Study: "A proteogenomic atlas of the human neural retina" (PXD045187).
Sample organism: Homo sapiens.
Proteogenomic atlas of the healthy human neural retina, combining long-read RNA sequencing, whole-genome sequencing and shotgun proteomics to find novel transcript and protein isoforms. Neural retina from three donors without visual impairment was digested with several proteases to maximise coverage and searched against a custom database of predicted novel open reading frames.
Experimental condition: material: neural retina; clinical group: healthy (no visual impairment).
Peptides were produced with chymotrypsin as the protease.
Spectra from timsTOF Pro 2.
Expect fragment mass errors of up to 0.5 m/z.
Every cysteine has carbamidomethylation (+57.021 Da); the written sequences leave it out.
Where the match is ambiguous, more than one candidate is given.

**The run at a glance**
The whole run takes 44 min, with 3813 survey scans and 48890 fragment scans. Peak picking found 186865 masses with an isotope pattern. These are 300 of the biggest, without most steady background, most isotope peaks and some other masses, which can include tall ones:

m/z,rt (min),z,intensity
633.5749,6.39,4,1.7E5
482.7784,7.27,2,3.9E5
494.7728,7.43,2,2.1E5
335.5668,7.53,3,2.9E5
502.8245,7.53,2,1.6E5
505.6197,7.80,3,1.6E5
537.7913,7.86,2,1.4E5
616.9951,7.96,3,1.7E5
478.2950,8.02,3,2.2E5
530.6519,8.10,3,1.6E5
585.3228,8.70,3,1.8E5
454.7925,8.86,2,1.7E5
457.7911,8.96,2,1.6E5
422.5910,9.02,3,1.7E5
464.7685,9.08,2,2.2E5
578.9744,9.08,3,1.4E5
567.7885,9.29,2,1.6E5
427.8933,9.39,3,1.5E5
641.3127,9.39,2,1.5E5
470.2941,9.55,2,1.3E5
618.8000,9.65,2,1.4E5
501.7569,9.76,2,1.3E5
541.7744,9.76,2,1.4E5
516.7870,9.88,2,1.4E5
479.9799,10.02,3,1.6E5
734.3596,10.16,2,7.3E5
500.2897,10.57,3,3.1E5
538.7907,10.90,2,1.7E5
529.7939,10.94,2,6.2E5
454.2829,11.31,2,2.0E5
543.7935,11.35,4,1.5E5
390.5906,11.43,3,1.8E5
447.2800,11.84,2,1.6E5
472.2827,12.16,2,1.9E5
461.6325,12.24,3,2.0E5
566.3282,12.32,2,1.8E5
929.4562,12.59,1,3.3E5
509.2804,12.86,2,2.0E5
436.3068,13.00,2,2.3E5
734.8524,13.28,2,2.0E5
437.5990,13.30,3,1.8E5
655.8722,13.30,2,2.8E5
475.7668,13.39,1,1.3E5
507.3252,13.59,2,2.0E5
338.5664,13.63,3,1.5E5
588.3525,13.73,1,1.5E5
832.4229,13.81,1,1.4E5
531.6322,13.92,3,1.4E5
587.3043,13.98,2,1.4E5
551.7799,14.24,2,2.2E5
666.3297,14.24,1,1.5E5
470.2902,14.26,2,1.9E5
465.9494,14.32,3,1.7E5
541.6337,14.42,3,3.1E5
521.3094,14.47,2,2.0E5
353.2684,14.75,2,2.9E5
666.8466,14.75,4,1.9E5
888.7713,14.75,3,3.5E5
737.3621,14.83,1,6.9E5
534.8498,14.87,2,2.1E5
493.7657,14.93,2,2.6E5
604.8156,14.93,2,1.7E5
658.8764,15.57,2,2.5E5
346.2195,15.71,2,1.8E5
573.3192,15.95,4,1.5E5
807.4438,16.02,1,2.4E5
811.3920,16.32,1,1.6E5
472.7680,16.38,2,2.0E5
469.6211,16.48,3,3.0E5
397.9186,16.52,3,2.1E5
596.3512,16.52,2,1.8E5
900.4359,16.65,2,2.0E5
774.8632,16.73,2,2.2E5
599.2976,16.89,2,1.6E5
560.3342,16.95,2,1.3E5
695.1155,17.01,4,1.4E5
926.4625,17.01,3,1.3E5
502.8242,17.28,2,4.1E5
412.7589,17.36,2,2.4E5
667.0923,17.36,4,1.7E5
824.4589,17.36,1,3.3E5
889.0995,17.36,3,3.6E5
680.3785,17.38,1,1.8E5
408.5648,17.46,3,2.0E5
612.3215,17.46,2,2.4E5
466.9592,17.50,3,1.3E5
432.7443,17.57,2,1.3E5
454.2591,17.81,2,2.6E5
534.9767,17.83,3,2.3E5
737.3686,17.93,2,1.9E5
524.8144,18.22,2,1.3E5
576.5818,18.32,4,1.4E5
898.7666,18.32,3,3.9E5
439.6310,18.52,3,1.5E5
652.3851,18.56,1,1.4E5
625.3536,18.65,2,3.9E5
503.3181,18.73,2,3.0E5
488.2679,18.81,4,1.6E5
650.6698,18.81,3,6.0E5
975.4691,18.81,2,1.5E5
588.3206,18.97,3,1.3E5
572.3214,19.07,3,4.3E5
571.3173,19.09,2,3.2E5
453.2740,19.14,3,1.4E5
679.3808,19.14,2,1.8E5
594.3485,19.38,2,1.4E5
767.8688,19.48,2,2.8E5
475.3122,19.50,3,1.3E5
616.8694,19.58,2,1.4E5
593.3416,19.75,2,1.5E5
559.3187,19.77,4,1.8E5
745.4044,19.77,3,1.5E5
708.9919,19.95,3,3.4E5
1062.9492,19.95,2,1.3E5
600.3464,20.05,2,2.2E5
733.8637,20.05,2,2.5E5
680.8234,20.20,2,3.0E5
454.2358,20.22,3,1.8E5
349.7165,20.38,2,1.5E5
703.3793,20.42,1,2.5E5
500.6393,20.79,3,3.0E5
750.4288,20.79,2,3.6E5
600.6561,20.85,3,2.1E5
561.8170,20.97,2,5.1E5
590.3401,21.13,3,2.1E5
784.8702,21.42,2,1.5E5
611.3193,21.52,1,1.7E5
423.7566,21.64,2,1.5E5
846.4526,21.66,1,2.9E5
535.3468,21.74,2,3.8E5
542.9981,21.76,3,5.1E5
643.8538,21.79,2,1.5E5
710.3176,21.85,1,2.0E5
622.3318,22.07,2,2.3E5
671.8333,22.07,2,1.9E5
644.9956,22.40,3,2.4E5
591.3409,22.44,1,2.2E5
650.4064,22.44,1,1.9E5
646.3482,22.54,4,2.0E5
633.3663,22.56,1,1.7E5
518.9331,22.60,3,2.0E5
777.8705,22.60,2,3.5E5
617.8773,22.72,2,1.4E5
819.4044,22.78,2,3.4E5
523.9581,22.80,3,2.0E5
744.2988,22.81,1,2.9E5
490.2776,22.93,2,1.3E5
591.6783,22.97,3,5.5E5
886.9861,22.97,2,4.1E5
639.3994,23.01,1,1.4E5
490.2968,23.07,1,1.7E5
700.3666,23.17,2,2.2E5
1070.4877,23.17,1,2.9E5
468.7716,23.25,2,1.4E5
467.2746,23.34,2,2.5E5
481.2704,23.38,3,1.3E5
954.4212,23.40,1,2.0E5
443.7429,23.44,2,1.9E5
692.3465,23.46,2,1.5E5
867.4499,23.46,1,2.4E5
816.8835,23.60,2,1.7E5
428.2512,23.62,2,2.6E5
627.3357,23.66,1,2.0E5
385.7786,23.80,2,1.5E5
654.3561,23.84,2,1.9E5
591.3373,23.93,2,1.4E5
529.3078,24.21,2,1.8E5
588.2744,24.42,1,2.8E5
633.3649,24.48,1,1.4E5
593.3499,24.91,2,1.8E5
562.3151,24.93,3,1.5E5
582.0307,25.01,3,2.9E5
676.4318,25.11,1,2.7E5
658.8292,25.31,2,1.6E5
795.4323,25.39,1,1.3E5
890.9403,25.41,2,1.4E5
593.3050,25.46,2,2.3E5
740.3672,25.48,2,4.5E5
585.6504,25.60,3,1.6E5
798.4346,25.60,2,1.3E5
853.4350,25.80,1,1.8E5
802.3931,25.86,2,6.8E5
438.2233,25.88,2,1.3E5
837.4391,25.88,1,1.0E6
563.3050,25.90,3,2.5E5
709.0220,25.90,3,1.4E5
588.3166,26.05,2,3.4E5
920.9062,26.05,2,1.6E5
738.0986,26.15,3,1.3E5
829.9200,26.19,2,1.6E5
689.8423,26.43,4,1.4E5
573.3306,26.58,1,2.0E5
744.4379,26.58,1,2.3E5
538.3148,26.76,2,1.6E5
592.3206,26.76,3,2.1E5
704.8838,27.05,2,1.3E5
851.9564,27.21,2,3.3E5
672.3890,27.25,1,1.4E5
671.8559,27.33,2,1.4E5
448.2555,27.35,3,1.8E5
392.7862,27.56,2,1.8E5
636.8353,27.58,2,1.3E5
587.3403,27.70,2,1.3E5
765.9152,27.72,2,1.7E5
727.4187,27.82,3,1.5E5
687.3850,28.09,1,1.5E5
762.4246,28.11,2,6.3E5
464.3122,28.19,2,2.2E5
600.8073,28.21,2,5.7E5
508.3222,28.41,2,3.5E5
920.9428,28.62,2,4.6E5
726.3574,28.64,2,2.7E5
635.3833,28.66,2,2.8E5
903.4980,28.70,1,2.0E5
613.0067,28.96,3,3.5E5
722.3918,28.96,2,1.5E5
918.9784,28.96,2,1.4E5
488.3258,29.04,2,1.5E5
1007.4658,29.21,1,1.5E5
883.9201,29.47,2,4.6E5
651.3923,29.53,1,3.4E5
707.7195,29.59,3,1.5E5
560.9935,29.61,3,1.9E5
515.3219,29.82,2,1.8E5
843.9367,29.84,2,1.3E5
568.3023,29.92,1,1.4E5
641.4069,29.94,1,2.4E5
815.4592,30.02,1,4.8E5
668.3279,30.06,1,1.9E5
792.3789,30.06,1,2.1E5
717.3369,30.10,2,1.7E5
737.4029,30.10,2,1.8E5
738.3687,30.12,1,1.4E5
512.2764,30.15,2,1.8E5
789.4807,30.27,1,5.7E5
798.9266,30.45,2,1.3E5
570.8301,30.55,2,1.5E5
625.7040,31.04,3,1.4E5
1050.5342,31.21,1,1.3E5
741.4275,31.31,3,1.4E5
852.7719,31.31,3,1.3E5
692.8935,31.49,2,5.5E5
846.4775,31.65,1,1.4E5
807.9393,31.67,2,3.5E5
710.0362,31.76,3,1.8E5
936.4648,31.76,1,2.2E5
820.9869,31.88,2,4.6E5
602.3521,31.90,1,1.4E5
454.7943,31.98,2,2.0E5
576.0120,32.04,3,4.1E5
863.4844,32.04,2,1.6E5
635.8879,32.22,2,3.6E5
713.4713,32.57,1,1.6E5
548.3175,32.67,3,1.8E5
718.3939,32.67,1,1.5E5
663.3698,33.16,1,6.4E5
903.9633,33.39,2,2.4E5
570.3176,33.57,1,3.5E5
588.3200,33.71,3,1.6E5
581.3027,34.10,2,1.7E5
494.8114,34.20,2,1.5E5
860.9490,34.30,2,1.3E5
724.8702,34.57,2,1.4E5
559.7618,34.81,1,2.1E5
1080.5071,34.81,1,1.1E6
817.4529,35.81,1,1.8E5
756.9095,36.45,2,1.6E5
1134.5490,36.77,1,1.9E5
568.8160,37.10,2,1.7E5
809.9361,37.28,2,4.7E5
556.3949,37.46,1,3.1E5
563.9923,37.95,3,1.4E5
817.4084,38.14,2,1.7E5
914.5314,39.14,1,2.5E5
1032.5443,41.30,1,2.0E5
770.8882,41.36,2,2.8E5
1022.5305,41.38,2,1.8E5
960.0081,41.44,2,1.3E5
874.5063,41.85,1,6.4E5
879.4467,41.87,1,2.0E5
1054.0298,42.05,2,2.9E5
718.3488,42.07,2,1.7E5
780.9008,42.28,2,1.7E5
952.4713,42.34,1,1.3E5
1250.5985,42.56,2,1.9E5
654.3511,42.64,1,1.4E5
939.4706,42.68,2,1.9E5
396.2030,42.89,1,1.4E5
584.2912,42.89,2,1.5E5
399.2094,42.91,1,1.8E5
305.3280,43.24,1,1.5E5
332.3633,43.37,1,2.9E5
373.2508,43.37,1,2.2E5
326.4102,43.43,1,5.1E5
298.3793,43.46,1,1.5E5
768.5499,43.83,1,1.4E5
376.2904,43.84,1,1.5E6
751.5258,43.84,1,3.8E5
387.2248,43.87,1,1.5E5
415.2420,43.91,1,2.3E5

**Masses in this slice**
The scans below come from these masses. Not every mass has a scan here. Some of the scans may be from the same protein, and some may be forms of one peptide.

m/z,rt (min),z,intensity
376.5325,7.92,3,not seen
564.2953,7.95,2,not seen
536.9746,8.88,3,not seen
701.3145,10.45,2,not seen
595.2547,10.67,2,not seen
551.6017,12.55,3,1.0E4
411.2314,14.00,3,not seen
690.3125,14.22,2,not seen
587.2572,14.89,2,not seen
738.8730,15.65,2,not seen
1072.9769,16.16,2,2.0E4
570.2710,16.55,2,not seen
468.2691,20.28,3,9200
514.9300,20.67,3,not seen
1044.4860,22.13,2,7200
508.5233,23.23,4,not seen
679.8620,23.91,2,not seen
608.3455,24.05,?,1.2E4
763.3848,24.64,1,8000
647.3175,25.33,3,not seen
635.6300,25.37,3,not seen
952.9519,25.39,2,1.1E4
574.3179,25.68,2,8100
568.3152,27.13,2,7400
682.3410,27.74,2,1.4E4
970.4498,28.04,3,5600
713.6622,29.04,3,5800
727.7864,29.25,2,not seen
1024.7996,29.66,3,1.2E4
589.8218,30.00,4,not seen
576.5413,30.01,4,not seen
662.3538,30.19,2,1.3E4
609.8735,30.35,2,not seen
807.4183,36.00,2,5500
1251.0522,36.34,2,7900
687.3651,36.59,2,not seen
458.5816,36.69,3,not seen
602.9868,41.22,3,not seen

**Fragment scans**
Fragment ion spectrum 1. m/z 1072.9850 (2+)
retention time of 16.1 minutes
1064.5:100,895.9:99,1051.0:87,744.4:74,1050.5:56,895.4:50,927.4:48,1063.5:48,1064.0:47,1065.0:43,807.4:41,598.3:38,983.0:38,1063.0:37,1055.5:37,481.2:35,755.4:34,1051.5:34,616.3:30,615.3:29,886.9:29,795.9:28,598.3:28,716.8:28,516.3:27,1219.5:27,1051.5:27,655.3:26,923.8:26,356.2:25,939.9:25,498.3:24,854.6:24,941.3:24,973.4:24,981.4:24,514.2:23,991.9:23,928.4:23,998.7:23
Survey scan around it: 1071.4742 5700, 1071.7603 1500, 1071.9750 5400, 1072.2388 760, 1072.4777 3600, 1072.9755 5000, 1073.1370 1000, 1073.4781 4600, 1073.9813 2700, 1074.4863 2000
Candidates:
1. TNATGAVESTSQAGDRGSVSSY - 90%
Source protein: Protein kinase C and casein kinase substrate in neurons protein 1 (PACSIN1, Q9BY11)
Ion assignments: y3 (356.2), y7 (755.4), y9 (927.4), b6 (516.3), b7 (615.3), b8 (744.4), b19^2 (895.4), y10-NH3 (981.4), b6-H2O (498.3), b7-NH3 (598.3), prec-H2O^2 (1064.5), y9 M+1 (928.4)

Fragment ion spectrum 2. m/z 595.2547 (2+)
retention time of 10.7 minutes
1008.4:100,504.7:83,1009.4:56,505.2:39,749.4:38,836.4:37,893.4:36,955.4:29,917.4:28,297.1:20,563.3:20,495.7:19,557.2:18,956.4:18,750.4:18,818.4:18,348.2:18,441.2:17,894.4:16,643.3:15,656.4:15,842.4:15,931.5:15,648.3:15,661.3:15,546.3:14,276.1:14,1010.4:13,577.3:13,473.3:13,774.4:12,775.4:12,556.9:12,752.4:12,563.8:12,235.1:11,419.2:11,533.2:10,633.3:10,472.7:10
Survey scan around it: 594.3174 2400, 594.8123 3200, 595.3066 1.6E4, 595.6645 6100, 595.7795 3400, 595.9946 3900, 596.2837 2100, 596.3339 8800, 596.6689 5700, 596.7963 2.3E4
Candidates:
1. SM[Oxidation]IKGDTSGDY - 99%
Source protein: Annexin A5 (ANXA5, P08758)
Ion assignments: y2 (297.1), y4 (441.2), y8 (842.4), y9 (955.4), b2 (235.1), b3 (348.2), b5 (533.2), b6 (648.3), b7 (749.4), b8 (836.4), b9 (893.4), b10 (1008.4), b10^2 (504.7), b8-H2O (818.4), b7 M+1 (750.4), b9 M+1 (894.4), y9 M+1 (956.4), b10 M+1 (1009.4)

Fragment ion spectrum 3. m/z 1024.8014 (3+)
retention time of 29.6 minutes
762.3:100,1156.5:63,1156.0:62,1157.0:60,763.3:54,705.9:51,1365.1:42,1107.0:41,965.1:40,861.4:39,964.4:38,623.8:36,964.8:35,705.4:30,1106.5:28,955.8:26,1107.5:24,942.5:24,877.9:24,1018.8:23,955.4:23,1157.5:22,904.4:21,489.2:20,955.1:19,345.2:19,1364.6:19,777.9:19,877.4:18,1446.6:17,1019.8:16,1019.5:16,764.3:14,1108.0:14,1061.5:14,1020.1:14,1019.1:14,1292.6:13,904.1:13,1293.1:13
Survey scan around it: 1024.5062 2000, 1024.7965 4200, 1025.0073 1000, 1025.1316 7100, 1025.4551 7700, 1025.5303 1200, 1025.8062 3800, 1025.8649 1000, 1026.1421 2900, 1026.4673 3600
Candidates:
1. RAIKQVYEEEYGSSLEDDVVGDTSGYY - 90%
Source protein: Annexin A5 (ANXA5, P08758)
Ion assignments: y2 (345.2), y4 (489.2), y6 (705.4), y7 (762.3), y8 (861.4), b10^2 (623.8), b15^2 (877.4), b19^2 (1107.0), b20^2 (1156.5), b23^2 (1292.6), b25^2 (1365.1), b26^2 (1446.6), b26^3 (964.4), prec-H2O^3 (1018.8), y7 M+1 (763.3)

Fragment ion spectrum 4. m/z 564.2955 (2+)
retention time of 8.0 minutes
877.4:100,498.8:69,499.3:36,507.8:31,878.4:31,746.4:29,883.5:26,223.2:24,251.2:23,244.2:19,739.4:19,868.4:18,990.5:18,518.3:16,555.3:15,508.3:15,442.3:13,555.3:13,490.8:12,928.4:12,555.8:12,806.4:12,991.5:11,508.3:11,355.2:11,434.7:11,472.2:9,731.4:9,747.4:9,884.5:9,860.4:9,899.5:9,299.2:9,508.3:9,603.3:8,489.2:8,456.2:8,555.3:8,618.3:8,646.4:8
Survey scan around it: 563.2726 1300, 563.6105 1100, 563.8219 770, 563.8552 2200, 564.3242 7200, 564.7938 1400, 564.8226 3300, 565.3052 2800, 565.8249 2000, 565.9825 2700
Candidates:
1. HLACKEEKL - 99%
Source protein: Protein kinase C and casein kinase substrate in neurons protein 1 (PACSIN1, Q9BY11)
Ion assignments: y4 (518.3), y5 (646.4), y6 (806.4), y7 (877.4), y8 (990.5), b2 (251.2), b6 (739.4), b7 (868.4), b7^2 (434.7), b8^2 (498.8), y7-NH3 (860.4), a2 (223.2), prec-H2O^2 (555.3), y7 M+1 (878.4), y8 M+1 (991.5)

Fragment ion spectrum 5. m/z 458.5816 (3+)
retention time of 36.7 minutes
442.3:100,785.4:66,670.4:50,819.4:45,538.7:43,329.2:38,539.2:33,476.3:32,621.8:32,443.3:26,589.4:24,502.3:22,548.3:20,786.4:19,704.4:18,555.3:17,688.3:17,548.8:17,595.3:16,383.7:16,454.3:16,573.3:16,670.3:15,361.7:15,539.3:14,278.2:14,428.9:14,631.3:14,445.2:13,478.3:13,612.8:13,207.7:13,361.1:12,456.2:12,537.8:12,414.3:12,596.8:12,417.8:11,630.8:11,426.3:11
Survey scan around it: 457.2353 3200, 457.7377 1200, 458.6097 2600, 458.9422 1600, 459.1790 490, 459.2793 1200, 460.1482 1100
Candidates:
1. GRDLLDDLKSEL - 95%
2. GRDLIDDLKSEL - 5%
Source protein: Annexin A5 (ANXA5, P08758) (or a close relative)
Ion assignments, assuming the first: y4 (476.3), y5 (589.4), y6 (704.4), y7 (819.4), b3 (329.2), b4 (442.3), b5 (555.3), b5^2 (278.2), b6 (670.4), b7 (785.4), b11^2 (621.8), b10-H2O^2 (548.3), b11-H2O^2 (612.8), a4 (414.3), b4 M+1 (443.3), b7 M+1 (786.4)

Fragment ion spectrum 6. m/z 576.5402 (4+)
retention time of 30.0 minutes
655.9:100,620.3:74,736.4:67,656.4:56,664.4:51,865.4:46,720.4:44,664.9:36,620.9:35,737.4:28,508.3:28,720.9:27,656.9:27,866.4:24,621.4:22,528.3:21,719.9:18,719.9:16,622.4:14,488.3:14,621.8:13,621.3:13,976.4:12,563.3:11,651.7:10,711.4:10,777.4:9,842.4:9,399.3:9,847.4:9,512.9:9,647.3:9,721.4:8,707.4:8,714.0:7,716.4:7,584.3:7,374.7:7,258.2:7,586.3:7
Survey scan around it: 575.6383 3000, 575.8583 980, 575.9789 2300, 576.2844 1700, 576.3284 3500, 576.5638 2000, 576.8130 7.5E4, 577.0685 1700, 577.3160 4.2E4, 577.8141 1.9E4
Candidates:
1. RELEQAIRGADAQEDLRWF - 99%
Source protein: Protein kinase C and casein kinase substrate in neurons protein 1 (PACSIN1, Q9BY11)
Ion assignments: y3 (508.3), y4 (621.4), y5 (736.4), y6 (865.4), y18^3 (716.4), b3 (399.3), b4 (528.3), b5 (656.4), b11^2 (620.3), b12^2 (655.9), b13^2 (719.9), b17^3 (651.7), y6-H2O (847.4), a2 (258.2), y7-NH3 or b17^2 (976.4), y5 M+1 (737.4), y6 M+1 (866.4)

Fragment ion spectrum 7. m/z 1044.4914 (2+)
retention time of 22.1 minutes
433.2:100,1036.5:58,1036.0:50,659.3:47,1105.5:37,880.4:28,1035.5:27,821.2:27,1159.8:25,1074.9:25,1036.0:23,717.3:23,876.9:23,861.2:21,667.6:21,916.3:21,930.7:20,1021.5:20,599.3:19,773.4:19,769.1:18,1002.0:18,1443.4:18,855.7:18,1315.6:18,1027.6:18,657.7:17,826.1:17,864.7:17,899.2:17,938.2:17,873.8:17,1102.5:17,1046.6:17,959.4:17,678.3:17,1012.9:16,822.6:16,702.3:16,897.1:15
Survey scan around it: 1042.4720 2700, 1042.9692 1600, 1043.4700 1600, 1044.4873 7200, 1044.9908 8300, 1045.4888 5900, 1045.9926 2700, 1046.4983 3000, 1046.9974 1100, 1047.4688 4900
Candidates:
1. IGGNQEGSHPQPLGGPEPGPY - 99%
Source protein: Adapter molecule crk (CRK, P46108)
Ion assignments: y4 (433.2), y6 (659.3), y8 (773.4), y14^2 (717.3), y17^2 (873.8), b6 (599.3), b9 (880.4), b11 (1105.5), b13 (1315.6), b18^2 (876.9), b10-H2O or y19^2 (959.4), prec-H2O^2 (1036.0), prec-NH3^2 (1036.5)

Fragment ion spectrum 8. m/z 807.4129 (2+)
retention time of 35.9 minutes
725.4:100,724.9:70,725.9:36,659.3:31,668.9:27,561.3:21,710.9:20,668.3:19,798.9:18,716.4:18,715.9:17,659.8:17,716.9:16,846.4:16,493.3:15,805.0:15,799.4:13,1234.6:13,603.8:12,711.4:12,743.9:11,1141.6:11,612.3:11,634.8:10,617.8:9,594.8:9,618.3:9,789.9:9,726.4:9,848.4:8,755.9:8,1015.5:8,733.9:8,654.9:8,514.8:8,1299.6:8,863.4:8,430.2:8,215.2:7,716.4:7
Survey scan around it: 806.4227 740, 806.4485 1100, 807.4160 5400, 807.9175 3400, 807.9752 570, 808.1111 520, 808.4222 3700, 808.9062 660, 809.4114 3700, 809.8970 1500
Candidates:
1. KWGTDEEKFITIF - 99%
Source protein: Annexin A5 (ANXA5, P08758)
Ion assignments: y4 (493.3), y9 (1141.6), y11 (1299.6), b7 (846.4), b9^2 (561.3), b10 (1234.6), b10^2 (617.8), b11^2 (668.3), b12^2 (724.9), b11-H2O^2 (659.3)

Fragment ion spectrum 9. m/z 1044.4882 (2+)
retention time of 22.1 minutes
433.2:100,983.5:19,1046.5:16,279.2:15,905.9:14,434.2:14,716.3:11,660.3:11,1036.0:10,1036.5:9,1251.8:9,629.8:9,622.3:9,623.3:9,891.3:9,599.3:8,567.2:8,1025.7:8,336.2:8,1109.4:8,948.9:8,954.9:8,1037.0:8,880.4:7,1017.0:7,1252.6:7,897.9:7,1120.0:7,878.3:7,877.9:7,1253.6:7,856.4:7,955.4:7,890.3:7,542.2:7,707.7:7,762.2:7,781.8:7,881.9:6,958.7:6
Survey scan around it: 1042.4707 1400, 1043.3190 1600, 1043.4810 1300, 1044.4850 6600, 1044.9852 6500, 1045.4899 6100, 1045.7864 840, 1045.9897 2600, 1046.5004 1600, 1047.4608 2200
Same precursor as scan 7 and at about the same time. Recurring here: scan 7's b6, b9 and y4.
Candidates:
1. IGGNQEGSHPQPLGGPEPGPY - 90%
Source protein: Adapter molecule crk (CRK, P46108)
Ion assignments: y2 (279.2), y3 (336.2), y4 (433.2), y7 (716.3), y10 (983.5), b6 (599.3), b9 (880.4), prec-NH3^2 (1036.5), y4 M+1 (434.2)

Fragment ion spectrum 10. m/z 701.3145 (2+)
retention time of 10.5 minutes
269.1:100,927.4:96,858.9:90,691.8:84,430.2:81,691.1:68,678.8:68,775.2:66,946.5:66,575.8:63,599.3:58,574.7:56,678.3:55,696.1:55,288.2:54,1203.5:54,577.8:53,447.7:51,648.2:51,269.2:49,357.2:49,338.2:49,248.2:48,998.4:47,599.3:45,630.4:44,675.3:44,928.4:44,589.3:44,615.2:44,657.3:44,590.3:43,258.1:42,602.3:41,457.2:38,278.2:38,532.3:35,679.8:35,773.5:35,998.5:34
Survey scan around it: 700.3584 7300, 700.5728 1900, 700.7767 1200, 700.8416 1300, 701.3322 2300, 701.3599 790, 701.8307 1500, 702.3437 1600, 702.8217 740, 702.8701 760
Candidates:
1. STSQAGDRGSVSSY - 99%
Source protein: Protein kinase C and casein kinase substrate in neurons protein 1 (PACSIN1, Q9BY11)
Ion assignments: y2 (269.1), y6 (599.3), y9 (927.4), y10 (998.4), b6 (532.3), b3-H2O (258.1), b5-H2O (457.2), a3 (248.2), y9 M+1 (928.4)

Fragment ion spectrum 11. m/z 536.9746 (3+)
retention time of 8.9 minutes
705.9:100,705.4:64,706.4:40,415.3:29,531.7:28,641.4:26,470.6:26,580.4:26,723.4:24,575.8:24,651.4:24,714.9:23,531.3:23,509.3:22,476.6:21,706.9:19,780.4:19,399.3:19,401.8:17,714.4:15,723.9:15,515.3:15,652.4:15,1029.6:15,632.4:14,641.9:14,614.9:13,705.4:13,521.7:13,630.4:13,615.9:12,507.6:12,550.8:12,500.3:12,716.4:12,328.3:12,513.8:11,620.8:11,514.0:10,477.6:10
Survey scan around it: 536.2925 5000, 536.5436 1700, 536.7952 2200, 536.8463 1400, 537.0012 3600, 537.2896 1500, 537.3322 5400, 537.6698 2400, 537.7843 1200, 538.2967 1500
Candidates:
1. AKKMKELEAAKKAY - 99%
Source protein: Protein kinase C and casein kinase substrate in neurons protein 1 (PACSIN1, Q9BY11)
Ion assignments: y4 (509.3), y5 (580.4), y6 (651.4), y7 (780.4), y10^2 (575.8), y11^2 (641.4), y12^2 (705.4), b3 (328.3), b6 (716.4), b7^2 (415.3), b9 (1029.6), b9^2 (515.3), b10^2 (550.8), b11^2 (614.9), b13^2 (714.4), prec-H2O^3 (531.3)

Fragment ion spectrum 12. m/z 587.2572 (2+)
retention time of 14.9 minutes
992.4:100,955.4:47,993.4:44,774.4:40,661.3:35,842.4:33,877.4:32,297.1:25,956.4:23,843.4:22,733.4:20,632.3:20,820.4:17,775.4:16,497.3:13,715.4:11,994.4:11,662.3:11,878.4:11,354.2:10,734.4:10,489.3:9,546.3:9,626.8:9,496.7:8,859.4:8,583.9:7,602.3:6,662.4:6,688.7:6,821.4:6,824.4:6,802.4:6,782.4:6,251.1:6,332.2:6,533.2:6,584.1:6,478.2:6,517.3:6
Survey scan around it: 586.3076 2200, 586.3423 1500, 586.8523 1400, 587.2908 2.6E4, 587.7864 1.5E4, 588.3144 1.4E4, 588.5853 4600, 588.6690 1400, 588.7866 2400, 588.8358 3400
Relative to scan 2, this peptide measures about 15.99 Da lighter. The peaks in common include scan 2's y2, y8 and y9. Shifted by that mass: scan 2's b3 to 332.2, b5 to 517.3, b6 to 632.3, b7 to 733.4, b8 to 820.4.
Candidates:
1. SMIKGDTSGDY - 99%
Source protein: Annexin A5 (ANXA5, P08758)
Ion assignments: y2 (297.1), y3 (354.2), y8 (842.4), y9 (955.4), y9^2 (478.2), b3 (332.2), b5 (517.3), b6 (632.3), b7 (733.4), b8 (820.4), b9 (877.4), b10 (992.4), b10^2 (496.7), y8-H2O (824.4), b7-H2O (715.4), b8-H2O (802.4), b9-H2O (859.4), a5 (489.3), b7 M+1 (734.4), b8 M+1 (821.4), y8 M+1 (843.4), b9 M+1 (878.4), y9 M+1 (956.4), b10 M+1 (993.4)

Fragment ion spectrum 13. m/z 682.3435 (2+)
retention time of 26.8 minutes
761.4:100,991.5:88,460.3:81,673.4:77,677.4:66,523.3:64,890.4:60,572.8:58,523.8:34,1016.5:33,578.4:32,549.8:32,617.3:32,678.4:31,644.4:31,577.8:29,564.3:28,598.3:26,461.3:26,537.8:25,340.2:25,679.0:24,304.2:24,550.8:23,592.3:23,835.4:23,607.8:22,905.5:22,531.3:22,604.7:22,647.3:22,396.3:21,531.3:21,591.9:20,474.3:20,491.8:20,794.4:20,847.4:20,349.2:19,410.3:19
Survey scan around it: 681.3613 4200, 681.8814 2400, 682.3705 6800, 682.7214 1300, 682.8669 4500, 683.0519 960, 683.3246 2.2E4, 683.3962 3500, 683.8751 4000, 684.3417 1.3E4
Candidates:
1. GAIMTEADKVSEL - 90%
Source protein: Protein kinase C and casein kinase substrate in neurons protein 1 (PACSIN1, Q9BY11)
Ion assignments: y7 (761.4), y8 (890.4), y9 (991.5), b5 (474.3), b10 (1016.5), prec-H2O^2 (673.4)

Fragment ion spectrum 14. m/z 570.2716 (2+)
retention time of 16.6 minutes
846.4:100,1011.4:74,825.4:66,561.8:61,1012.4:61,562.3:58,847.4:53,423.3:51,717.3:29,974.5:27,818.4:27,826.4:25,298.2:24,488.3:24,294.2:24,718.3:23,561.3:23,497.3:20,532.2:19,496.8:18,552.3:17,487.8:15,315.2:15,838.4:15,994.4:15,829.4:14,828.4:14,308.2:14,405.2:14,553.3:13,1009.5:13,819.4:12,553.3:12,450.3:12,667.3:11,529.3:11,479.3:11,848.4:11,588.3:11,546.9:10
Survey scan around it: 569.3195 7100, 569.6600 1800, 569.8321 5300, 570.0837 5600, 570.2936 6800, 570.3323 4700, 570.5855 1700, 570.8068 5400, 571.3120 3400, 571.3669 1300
Relative to scan 8, the neutral mass is about 474.28 Da lighter. Recurring here: that scan's b7. Moved by the same mass, divided by the ion's charge: scan 8's b12^2 to 487.8 (b8^2 here), y9 to 667.3 (y5 here), y11 to 825.4 (y7 here).
Candidates:
1. KWGTDEEKF - 99%
Source protein: Annexin A5 (ANXA5, P08758)
Ion assignments: y2 (294.2), y3 (423.3), y4 (552.3), y5 (667.3), y7 (825.4), y8 (1011.4), b2 (315.2), b5 (588.3), b6 (717.3), b7 (846.4), b8 (974.5), b8^2 (487.8), y3-H2O (405.2), y8-NH3 (994.4), b2-NH3 (298.2), b7-H2O (828.4), b7-NH3 (829.4), a7 (818.4), prec-H2O^2 (561.3), y7 M+1 (826.4), b7 M+1 (847.4)

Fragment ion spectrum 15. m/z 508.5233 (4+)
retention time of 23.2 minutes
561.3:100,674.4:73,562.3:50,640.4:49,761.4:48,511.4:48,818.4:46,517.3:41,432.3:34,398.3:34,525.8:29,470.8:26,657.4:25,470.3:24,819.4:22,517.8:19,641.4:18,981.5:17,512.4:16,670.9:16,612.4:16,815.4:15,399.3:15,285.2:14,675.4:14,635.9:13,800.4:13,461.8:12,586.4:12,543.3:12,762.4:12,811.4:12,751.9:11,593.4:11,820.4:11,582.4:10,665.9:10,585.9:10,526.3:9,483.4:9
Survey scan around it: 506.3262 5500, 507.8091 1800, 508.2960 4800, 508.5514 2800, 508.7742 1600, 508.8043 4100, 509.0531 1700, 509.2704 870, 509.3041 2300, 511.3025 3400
Candidates:
1. RQLIEKGPQYGSLERAW - 99%
Source protein: Protein kinase C and casein kinase substrate in neurons protein 1 (PACSIN1, Q9BY11)
Ion assignments: y3 (432.3), y4 (561.3), y5 (674.4), y6 (761.4), y7 (818.4), y8 (981.5), b2 (285.2), b3 (398.3), b4 (511.4), b5 (640.4), b8^2 (461.8), b9^2 (525.8), b11^2 (635.9), b15^3 (586.4), y4-H2O (543.3), y13-H2O^2 (751.9), a4 (483.4), a5 (612.4), b14^2 or y7-H2O (800.4), b4 M+1 (512.4), y4 M+1 (562.3), b5 M+1 (641.4), y5 M+1 (675.4), y6 M+1 (762.4), y7 M+1 (819.4)

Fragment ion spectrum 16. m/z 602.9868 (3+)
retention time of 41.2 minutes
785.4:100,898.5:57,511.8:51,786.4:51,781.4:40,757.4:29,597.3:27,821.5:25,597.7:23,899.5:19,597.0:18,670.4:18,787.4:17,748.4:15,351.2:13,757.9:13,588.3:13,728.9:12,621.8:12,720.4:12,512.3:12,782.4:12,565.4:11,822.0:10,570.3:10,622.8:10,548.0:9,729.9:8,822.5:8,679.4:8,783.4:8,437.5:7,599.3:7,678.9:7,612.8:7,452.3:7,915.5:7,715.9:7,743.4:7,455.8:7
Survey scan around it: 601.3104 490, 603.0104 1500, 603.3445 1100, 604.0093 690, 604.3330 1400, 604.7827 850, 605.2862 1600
Relative to scan 5, this peptide measures about 433.22 Da heavier. The peaks in common include that scan's b6, b7 and b11^2.
Candidates:
1. GRDLLDDLKSELTGKF - 99%
Source protein: Annexin A5 (ANXA5, P08758)
Ion assignments: y3 (351.2), y4 (452.3), y5 (565.4), y7 (781.4), y9^2 (511.8), b6 (670.4), b7 (785.4), b8 (898.5), b11^2 (621.8), b13^2 (728.9), b15^2 (821.5), b11-H2O^2 (612.8), b14-H2O^2 (748.4), b14^2 or a7 (757.4), prec-H2O^3 (597.3), y7 M+1 (782.4), b7 M+1 (786.4), b8 M+1 (899.5)

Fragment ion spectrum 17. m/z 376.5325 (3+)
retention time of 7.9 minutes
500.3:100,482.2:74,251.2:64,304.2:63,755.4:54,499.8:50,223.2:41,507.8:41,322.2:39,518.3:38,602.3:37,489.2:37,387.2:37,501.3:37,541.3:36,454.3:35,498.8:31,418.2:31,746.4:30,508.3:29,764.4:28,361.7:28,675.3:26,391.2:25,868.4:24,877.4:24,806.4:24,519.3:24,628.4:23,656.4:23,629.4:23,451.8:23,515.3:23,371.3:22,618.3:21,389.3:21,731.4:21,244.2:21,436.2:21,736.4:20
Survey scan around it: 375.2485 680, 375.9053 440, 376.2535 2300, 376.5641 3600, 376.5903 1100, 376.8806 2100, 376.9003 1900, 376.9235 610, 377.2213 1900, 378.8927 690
The same neutral mass as scan 4, at another charge and at about the same time. Shared peaks include that scan's b2, b7, b8^2, y4, y6 and y7.
Candidates:
1. HLACKEEKL - 99%
Source protein: Protein kinase C and casein kinase substrate in neurons protein 1 (PACSIN1, Q9BY11)
Ion assignments: y3 (389.3), y4 (518.3), y6 (806.4), y7 (877.4), b2 (251.2), b3 (322.2), b4 (482.2), b7 (868.4), b8^2 (498.8), y3-H2O (371.3), y5-H2O (628.4), b3-H2O (304.2), a2 (223.2)

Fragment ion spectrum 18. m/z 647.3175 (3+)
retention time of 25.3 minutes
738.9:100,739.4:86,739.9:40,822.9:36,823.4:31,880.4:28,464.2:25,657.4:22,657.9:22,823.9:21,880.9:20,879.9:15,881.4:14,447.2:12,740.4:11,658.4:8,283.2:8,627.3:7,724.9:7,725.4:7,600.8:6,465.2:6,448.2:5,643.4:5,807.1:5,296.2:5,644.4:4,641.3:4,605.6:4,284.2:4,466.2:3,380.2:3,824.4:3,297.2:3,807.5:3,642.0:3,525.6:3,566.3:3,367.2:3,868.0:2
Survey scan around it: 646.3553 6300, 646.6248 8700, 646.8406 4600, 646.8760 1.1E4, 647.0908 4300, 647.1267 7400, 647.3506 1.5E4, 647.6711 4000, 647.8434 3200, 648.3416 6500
Candidates:
1. CRGRLDSGQLGLYPANY - 90%
Source protein: Protein kinase C and casein kinase substrate in neurons protein 1 (PACSIN1, Q9BY11)
Ion assignments: y2 (296.2), y3 (367.2), y4 (464.2), y5 (627.3), b5 (643.4), b11^2 (600.8), b12^2 (657.4), b13^2 (738.9), b15^2 (822.9), b16^2 (880.4), y4-NH3 (447.2), y4 M+1 (465.2)

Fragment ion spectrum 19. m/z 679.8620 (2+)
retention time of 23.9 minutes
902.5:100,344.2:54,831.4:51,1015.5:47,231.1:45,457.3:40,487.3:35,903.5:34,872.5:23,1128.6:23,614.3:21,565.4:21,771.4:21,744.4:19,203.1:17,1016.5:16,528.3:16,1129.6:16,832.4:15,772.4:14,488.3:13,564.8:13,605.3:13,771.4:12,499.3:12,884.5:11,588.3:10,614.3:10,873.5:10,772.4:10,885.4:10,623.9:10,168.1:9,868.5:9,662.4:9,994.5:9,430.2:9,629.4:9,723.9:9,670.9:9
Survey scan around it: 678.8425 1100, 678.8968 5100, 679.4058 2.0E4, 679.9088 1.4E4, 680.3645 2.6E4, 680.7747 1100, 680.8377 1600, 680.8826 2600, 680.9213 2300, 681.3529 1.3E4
Candidates:
1. TEIIASRTPEEL - 99%
Source protein: Annexin A5 (ANXA5, P08758)
Ion assignments: y4 (487.3), y5 (588.3), y6 (744.4), y7 (831.4), y8 (902.5), y9 (1015.5), y10 (1128.6), y10^2 (564.8), y11^2 (629.4), b2 (231.1), b3 (344.2), b4 (457.3), b5 (528.3), b7 (771.4), b8 (872.5), b11^2 (614.3), y8-H2O (884.5), y9-H2O^2 (499.3), a2 (203.1), prec-H2O^2 (670.9), y4 M+1 (488.3), b7 M+1 (772.4), y7 M+1 (832.4), b8 M+1 (873.5), y8 M+1 (903.5), y9 M+1 (1016.5), y10 M+1 (1129.6)

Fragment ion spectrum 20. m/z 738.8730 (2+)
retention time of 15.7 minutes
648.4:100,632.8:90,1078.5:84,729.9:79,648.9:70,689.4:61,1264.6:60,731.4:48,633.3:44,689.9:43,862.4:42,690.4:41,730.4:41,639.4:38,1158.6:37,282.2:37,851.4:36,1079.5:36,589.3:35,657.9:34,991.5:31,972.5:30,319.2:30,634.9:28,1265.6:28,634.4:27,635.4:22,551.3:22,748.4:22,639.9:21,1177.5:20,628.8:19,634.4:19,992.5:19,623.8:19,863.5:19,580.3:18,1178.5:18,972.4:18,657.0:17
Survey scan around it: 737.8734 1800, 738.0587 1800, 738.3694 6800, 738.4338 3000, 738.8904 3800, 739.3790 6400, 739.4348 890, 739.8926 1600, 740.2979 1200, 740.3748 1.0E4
Candidates:
1. VLSVSENSRVSHY - 99%
Source protein: Adapter molecule crk (CRK, P46108) (or a close relative)
Ion assignments: y2 (319.2), y6 (748.4), y7 (862.4), y8 (991.5), y9 (1078.5), y10 (1177.5), y10^2 (589.3), y11 (1264.6), y11^2 (632.8), y12^2 (689.4), b9 (972.5), b11 (1158.6), b12^2 (648.4), y11-H2O^2 (623.8), b3-H2O (282.2), prec-H2O^2 (729.9), y7 M+1 (863.5), y8 M+1 (992.5), y9 M+1 (1079.5), y11 M+1 (1265.6)

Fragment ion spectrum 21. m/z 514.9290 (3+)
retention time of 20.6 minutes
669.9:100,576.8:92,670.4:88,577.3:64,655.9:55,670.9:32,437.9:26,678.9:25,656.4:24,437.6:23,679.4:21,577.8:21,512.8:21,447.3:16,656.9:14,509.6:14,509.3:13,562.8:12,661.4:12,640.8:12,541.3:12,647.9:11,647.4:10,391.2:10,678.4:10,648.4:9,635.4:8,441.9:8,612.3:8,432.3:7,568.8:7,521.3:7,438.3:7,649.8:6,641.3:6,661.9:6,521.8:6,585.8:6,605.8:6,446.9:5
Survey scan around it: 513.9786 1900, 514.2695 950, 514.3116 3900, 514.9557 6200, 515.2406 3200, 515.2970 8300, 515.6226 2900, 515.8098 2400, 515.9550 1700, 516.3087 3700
Candidates:
1. RIRDKPEEQWW - 98%
Source protein: Adapter molecule crk (CRK, P46108)
Ion assignments: y2 (391.2), b4 (541.3), b8^2 (512.8), b9^2 (576.8), b10^2 (669.9), prec-H2O^3 (509.3)

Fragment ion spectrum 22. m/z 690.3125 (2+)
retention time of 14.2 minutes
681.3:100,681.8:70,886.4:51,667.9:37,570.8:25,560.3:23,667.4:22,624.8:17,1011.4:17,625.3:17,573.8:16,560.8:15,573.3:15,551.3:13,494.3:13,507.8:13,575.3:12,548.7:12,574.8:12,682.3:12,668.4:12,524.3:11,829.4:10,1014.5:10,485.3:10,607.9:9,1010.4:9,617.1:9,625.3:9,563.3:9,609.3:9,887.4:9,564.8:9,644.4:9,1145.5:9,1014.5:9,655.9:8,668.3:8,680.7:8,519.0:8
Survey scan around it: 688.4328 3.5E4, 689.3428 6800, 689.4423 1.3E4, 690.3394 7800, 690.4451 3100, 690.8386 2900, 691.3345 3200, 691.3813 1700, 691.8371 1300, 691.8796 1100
Candidates:
1. YAMKGAGTDDHTL - 99%
Source protein: Annexin A5 (ANXA5, P08758)
Ion assignments: y4 (485.3), y8 (829.4), y9 (886.4), y10 (1014.5), y10^2 (507.8), y11 (1145.5), y11^2 (573.3), b4 (494.3), b5 (551.3), b10 (1010.4), prec-H2O^2 (681.3), y9 M+1 (887.4)

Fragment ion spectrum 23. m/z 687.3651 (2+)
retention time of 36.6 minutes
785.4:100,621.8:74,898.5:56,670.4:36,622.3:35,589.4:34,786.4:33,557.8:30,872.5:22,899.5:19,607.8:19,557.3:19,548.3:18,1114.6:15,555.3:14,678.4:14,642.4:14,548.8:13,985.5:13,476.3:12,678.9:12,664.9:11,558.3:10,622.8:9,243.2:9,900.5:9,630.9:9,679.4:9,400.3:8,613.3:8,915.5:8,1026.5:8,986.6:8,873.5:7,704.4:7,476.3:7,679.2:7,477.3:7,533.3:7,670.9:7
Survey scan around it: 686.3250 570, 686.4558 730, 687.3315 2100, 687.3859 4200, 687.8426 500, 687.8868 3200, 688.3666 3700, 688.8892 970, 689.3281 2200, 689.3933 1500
Same neutral mass as scan 5, at another charge and at about the same time. The peaks in common include scan 5's b5, b6, b7, b11^2, y4, y5 and y6.
Candidates:
1. GRDLLDDLKSEL - 95%
2. GRDLIDDLKSEL - 5%
Source protein: Annexin A5 (ANXA5, P08758) (or a close relative)
Ion assignments, assuming the first: y4 (476.3), y5 (589.4), y6 (704.4), b5 (555.3), b6 (670.4), b7 (785.4), b8 (898.5), b9 (1026.5), b10^2 (557.3), b11^2 (621.8), y2-H2O (243.2), y8-NH3 (915.5), a6 (642.4), prec-H2O^2 (678.4), b7 M+1 (786.4), b8 M+1 (899.5)

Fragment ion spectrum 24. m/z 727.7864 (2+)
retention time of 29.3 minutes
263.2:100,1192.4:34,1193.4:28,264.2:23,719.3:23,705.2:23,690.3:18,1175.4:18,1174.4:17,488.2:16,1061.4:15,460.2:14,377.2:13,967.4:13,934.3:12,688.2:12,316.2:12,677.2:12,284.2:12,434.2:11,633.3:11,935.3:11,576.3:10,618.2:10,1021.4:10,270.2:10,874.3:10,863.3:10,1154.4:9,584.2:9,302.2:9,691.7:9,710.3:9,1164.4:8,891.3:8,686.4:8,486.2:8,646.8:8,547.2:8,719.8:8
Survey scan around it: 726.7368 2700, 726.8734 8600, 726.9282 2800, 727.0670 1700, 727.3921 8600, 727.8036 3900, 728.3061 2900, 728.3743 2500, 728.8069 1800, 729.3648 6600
Candidates:
1. ATEWSDDESGNPF - 99%
Source protein: Protein kinase C and casein kinase substrate in neurons protein 1 (PACSIN1, Q9BY11)
Ion assignments: y2 (263.2), y3 (377.2), y4 (434.2), y9 (967.4), b3 (302.2), b4 (488.2), b6 (690.3), b8 (934.3), b9 (1021.4), b11 (1192.4), y6-NH3 (633.3), y8-NH3 (863.3), b3-H2O (284.2), b11-H2O (1174.4), b11-NH3 (1175.4), a4 (460.2), a5 (547.2), a11 (1164.4), b11 M+1 (1193.4)

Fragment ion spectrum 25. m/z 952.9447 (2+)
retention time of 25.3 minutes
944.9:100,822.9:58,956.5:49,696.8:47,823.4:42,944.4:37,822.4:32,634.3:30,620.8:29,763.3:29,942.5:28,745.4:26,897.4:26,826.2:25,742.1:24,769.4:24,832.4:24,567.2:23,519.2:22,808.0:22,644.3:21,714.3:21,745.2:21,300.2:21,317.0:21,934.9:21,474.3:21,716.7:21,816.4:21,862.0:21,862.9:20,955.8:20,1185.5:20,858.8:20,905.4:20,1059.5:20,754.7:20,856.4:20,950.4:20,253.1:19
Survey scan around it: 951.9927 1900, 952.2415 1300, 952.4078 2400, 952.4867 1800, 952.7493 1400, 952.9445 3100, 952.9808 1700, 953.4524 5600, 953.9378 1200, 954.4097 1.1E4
Candidates:
1. KAGDELTKLGEEDEQGW - 90%
Source protein: Protein kinase C and casein kinase substrate in neurons protein 1 (PACSIN1, Q9BY11)
Ion assignments: y4 (519.2), y5 (634.3), y6 (763.3), b9 (956.5), b15^2 (822.4), y6-H2O (745.4), prec-NH3^2 (944.9)

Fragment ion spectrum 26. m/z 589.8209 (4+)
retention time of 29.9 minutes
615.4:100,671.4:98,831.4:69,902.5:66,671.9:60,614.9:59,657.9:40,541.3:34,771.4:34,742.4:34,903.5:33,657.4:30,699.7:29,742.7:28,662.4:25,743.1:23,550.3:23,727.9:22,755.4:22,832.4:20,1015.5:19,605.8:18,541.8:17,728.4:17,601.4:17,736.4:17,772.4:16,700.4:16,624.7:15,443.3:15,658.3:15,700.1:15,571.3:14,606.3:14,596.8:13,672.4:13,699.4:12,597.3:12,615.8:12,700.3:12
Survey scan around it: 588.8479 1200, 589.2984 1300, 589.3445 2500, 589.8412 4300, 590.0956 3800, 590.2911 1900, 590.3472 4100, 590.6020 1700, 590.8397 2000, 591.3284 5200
Compared with scan 19, this peptide measures about 997.55 Da heavier. Shared peaks include that scan's y7, y8 and y9.
Candidates:
1. KGAGTNEKVLTEIIASRTPEEL - 99%
Source protein: Annexin A5 (ANXA5, P08758)
Ion assignments: y7 (831.4), y8 (902.5), y9 (1015.5), y13^2 (736.4), b9^2 (443.3), b11^2 (550.3), b12^2 (614.9), b13^2 (671.4), b21^3 (742.4), b11-H2O^2 (541.3), b12-H2O^2 (605.8), b13-H2O^2 (662.4), y7 M+1 (832.4), y8 M+1 (903.5)

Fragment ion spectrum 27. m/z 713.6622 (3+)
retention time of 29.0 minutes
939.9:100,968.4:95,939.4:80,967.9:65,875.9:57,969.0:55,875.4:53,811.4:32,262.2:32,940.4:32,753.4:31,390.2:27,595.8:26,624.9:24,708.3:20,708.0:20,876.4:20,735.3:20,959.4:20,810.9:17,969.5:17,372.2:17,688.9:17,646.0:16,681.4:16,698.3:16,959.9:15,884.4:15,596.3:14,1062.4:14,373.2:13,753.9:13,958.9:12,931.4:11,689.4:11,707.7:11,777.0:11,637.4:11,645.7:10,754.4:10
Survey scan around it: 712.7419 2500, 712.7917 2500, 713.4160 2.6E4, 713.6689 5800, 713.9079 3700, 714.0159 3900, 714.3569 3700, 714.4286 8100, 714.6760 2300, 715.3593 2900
Candidates:
1. SFKAGDELTKLGEEDEQGW - 99%
Source protein: Protein kinase C and casein kinase substrate in neurons protein 1 (PACSIN1, Q9BY11)
Ion assignments: y2 (262.2), y3 (390.2), y9 (1062.4), b7 (735.3), b13^2 (688.9), b14^2 (753.4), b15^2 (810.9), b16^2 (875.4), b17^2 (939.9), b18^2 (968.4), y3-H2O (372.2), y11-H2O^2 (637.4), b18-H2O^2 (958.9), y10^2 or b11^2 (595.8), b18^3 or y11^2 (646.0), y8-H2O or b9-H2O (931.4), prec-H2O^3 (708.0)

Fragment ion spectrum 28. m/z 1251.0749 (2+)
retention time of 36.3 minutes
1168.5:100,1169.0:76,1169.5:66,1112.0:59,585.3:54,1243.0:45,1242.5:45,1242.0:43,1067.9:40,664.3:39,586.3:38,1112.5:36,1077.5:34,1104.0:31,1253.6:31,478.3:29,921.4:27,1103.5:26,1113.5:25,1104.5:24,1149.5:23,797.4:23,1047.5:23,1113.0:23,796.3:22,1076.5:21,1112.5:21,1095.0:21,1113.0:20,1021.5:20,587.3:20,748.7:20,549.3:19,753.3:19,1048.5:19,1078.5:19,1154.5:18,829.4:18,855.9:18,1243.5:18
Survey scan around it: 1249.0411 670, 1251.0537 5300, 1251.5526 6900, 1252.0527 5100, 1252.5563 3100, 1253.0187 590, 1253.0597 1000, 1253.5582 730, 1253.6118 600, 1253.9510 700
Candidates:
1. QANRDPDAGIDEAQVEQDAQALF - 90%
Source protein: Annexin A5 (ANXA5, P08758)
Ion assignments: y4 (478.3), y5 (549.3), y6 (664.3), y8 (921.4), b5 (585.3), b7 (797.4), b20^2 (1076.5), b21^2 (1112.0), b22^2 (1168.5), b10-NH3 (1021.5), prec-H2O^2 (1242.5), prec-NH3^2 (1243.0)

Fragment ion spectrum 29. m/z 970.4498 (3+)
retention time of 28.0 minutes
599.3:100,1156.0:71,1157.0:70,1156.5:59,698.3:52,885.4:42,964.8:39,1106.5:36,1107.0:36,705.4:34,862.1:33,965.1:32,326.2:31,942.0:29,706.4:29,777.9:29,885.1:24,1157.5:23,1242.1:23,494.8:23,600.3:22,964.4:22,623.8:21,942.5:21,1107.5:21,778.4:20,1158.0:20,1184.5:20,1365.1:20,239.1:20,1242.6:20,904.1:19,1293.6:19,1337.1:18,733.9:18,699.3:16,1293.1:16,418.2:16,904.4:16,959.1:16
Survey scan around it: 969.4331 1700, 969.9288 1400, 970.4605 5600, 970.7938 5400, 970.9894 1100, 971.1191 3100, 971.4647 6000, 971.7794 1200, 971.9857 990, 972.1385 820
Relative to scan 3, this peptide measures about 163.05 Da lighter. Shared peaks include scan 3's b10^2, b23^2 and b25^2. Moved by the same mass: scan 3's y4 to 326.2 (y3 here), y7 to 599.3 (y6 here), y8 to 698.3 (y7 here).
Candidates:
1. RAIKQVYEEEYGSSLEDDVVGDTSGY - 99%
Source protein: Annexin A5 (ANXA5, P08758)
Ion assignments: y2 (239.1), y3 (326.2), y6 (599.3), y7 (698.3), y11 (1156.5), b8^2 (494.8), b10^2 (623.8), b12^2 (733.9), b16^2 (942.0), b19^2 (1106.5), b20^2 (1156.0), b21^2 (1184.5), b22^2 (1242.1), b23^2 (1293.1), b23^3 (862.1), b25^2 (1365.1), b11^2 or b18^3 (705.4), prec-H2O^3 (964.8), y6 M+1 (600.3), y7 M+1 (699.3)

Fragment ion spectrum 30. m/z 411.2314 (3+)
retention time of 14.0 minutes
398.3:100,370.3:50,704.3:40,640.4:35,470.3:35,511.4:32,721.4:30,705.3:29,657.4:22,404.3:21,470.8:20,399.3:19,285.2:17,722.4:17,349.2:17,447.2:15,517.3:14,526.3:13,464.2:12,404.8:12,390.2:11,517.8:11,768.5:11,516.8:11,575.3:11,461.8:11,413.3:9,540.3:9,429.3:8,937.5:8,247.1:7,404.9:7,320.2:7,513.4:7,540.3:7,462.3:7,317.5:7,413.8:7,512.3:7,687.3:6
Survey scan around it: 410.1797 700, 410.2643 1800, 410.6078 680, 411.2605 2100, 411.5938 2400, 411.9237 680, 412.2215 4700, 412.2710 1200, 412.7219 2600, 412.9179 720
Compared with scan 15, this peptide measures about 799.39 Da lighter. The peaks in common include that scan's b2, b3, b4, b5 and b8^2.
Candidates:
1. RQLIEKGPQY - 99%
Source protein: Protein kinase C and casein kinase substrate in neurons protein 1 (PACSIN1, Q9BY11)
Ion assignments: y4 (464.2), y6 (721.4), b2 (285.2), b3 (398.3), b4 (511.4), b5 (640.4), b6 (768.5), b7^2 (413.3), b8^2 (461.8), y3-NH3 (390.2), y4-NH3 (447.2), y5-NH3 (575.3), y6-NH3 (704.3), b7-H2O^2 (404.3), b9-H2O^2 (516.8), a3 (370.3), b3 M+1 (399.3), b4 M+1 (512.3), y6 M+1 (722.4)

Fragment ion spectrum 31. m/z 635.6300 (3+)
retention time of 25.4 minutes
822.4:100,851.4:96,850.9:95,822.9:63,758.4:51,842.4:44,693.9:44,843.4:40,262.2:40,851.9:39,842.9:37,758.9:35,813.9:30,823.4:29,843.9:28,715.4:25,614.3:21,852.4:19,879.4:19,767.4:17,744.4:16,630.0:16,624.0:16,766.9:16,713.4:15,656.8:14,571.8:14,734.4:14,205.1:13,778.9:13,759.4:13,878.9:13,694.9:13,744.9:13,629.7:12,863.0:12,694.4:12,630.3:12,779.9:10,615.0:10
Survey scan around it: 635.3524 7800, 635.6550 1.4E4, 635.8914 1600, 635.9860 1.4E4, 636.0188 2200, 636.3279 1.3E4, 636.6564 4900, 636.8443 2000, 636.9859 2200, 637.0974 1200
Relative to scan 27, the neutral mass is about 234.10 Da lighter. The peaks in common include that scan's y2. Shifted by that mass, divided by the ion's charge: that scan's b13^2 to 571.8 (b11^2 here), b15^2 to 693.9 (b13^2 here), b16^2 to 758.4 (b14^2 here), b17^2 to 822.4 (b15^2 here), b18^2 to 850.9 (b16^2 here).
Candidates:
1. KAGDELTKLGEEDEQGW - 99%
Source protein: Protein kinase C and casein kinase substrate in neurons protein 1 (PACSIN1, Q9BY11)
Ion assignments: y1 (205.1), y2 (262.2), y13^2 (767.4), b6 (614.3), b7 (715.4), b11^2 (571.8), b13^2 (693.9), b14^2 (758.4), b15^2 (822.4), b16^2 (850.9), prec-H2O^3 (630.0)

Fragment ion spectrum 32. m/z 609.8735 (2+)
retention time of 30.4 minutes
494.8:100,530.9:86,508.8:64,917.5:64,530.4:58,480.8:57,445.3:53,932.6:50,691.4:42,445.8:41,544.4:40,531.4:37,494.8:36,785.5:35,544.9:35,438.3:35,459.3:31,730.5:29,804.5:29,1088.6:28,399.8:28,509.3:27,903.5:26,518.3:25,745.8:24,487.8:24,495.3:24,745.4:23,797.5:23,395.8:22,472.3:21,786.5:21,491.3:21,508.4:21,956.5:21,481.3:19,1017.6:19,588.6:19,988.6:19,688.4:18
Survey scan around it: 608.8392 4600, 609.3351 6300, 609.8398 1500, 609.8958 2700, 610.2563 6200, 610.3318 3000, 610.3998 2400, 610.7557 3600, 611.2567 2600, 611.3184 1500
Candidates:
1. TGKFEKLIVAL - 99%
Source protein: Annexin A5 (ANXA5, P08758)
Ion assignments: y7 (785.5), y8 (932.6), y9^2 (530.9), b6 (691.4), b7 (804.5), b8 (917.5), b8^2 (459.3), b9^2 (508.8), b10^2 (544.4), a9 (988.6)

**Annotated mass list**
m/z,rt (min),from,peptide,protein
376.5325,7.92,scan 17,HLACKEEKL,PACSIN1
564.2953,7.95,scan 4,HLACKEEKL,PACSIN1
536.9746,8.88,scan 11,AKKMKELEAAKKAY,PACSIN1
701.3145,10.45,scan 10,STSQAGDRGSVSSY,PACSIN1
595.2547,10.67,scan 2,SM[Oxidation]IKGDTSGDY,ANXA5
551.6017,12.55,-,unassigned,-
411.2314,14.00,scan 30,RQLIEKGPQY,PACSIN1
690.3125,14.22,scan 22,YAMKGAGTDDHTL,ANXA5
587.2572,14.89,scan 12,SMIKGDTSGDY,ANXA5
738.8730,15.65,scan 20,VLSVSENSRVSHY,CRK (or a close relative)
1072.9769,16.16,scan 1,TNATGAVESTSQAGDRGSVSSY,PACSIN1
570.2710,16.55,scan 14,KWGTDEEKF,ANXA5
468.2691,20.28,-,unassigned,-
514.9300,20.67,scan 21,RIRDKPEEQWW,CRK
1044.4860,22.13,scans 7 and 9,IGGNQEGSHPQPLGGPEPGPY,CRK
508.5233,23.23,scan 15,RQLIEKGPQYGSLERAW,PACSIN1
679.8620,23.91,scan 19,TEIIASRTPEEL,ANXA5
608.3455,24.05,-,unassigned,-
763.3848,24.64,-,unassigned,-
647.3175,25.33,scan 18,CRGRLDSGQLGLYPANY,PACSIN1
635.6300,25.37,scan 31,KAGDELTKLGEEDEQGW,PACSIN1
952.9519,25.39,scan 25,KAGDELTKLGEEDEQGW,PACSIN1
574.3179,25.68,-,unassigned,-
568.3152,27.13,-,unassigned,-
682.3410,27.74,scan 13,GAIMTEADKVSEL,PACSIN1
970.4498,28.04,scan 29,RAIKQVYEEEYGSSLEDDVVGDTSGY,ANXA5
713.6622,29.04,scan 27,SFKAGDELTKLGEEDEQGW,PACSIN1
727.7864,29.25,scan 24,ATEWSDDESGNPF,PACSIN1
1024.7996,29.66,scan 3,RAIKQVYEEEYGSSLEDDVVGDTSGYY,ANXA5
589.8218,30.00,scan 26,KGAGTNEKVLTEIIASRTPEEL,ANXA5
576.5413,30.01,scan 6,RELEQAIRGADAQEDLRWF,PACSIN1
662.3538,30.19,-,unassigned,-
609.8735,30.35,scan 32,TGKFEKLIVAL,ANXA5
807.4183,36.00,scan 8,KWGTDEEKFITIF,ANXA5
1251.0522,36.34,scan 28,QANRDPDAGIDEAQVEQDAQALF,ANXA5
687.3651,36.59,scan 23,GRDLLDDLKSEL,ANXA5 (or a close relative)
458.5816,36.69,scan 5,GRDLLDDLKSEL,ANXA5 (or a close relative)
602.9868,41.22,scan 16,GRDLLDDLKSELTGKF,ANXA5

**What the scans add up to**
- Scans 1, 4, 6, 10, 11, 13, 15, 17, 18, 24, 25, 27, 30 and 31: 12 peptides of Protein kinase C and casein kinase substrate in neurons protein 1 (PACSIN1, Q9BY11). These scans cover residues 68-97, 147-169, 269-287, 329-350, 357-369 and 405-440 of its 444 residues.
- Scans 2, 3, 5, 8, 12, 14, 16, 19, 22, 23, 26, 28, 29 and 32: 12 peptides of Annexin A5 (ANXA5, P08758). These scans cover residues 62-84, 101-149, 158-180, 186-198, 257-269 and 298-308 of its 320 residues. 1 of the peptides could also come from a close relative.
- Scans 7, 9, 20 and 21: 3 peptides of Adapter molecule crk (CRK, P46108). These scans cover residues 48-60, 160-170 and 201-221 of its 304 residues. 1 of the peptides could also come from a close relative.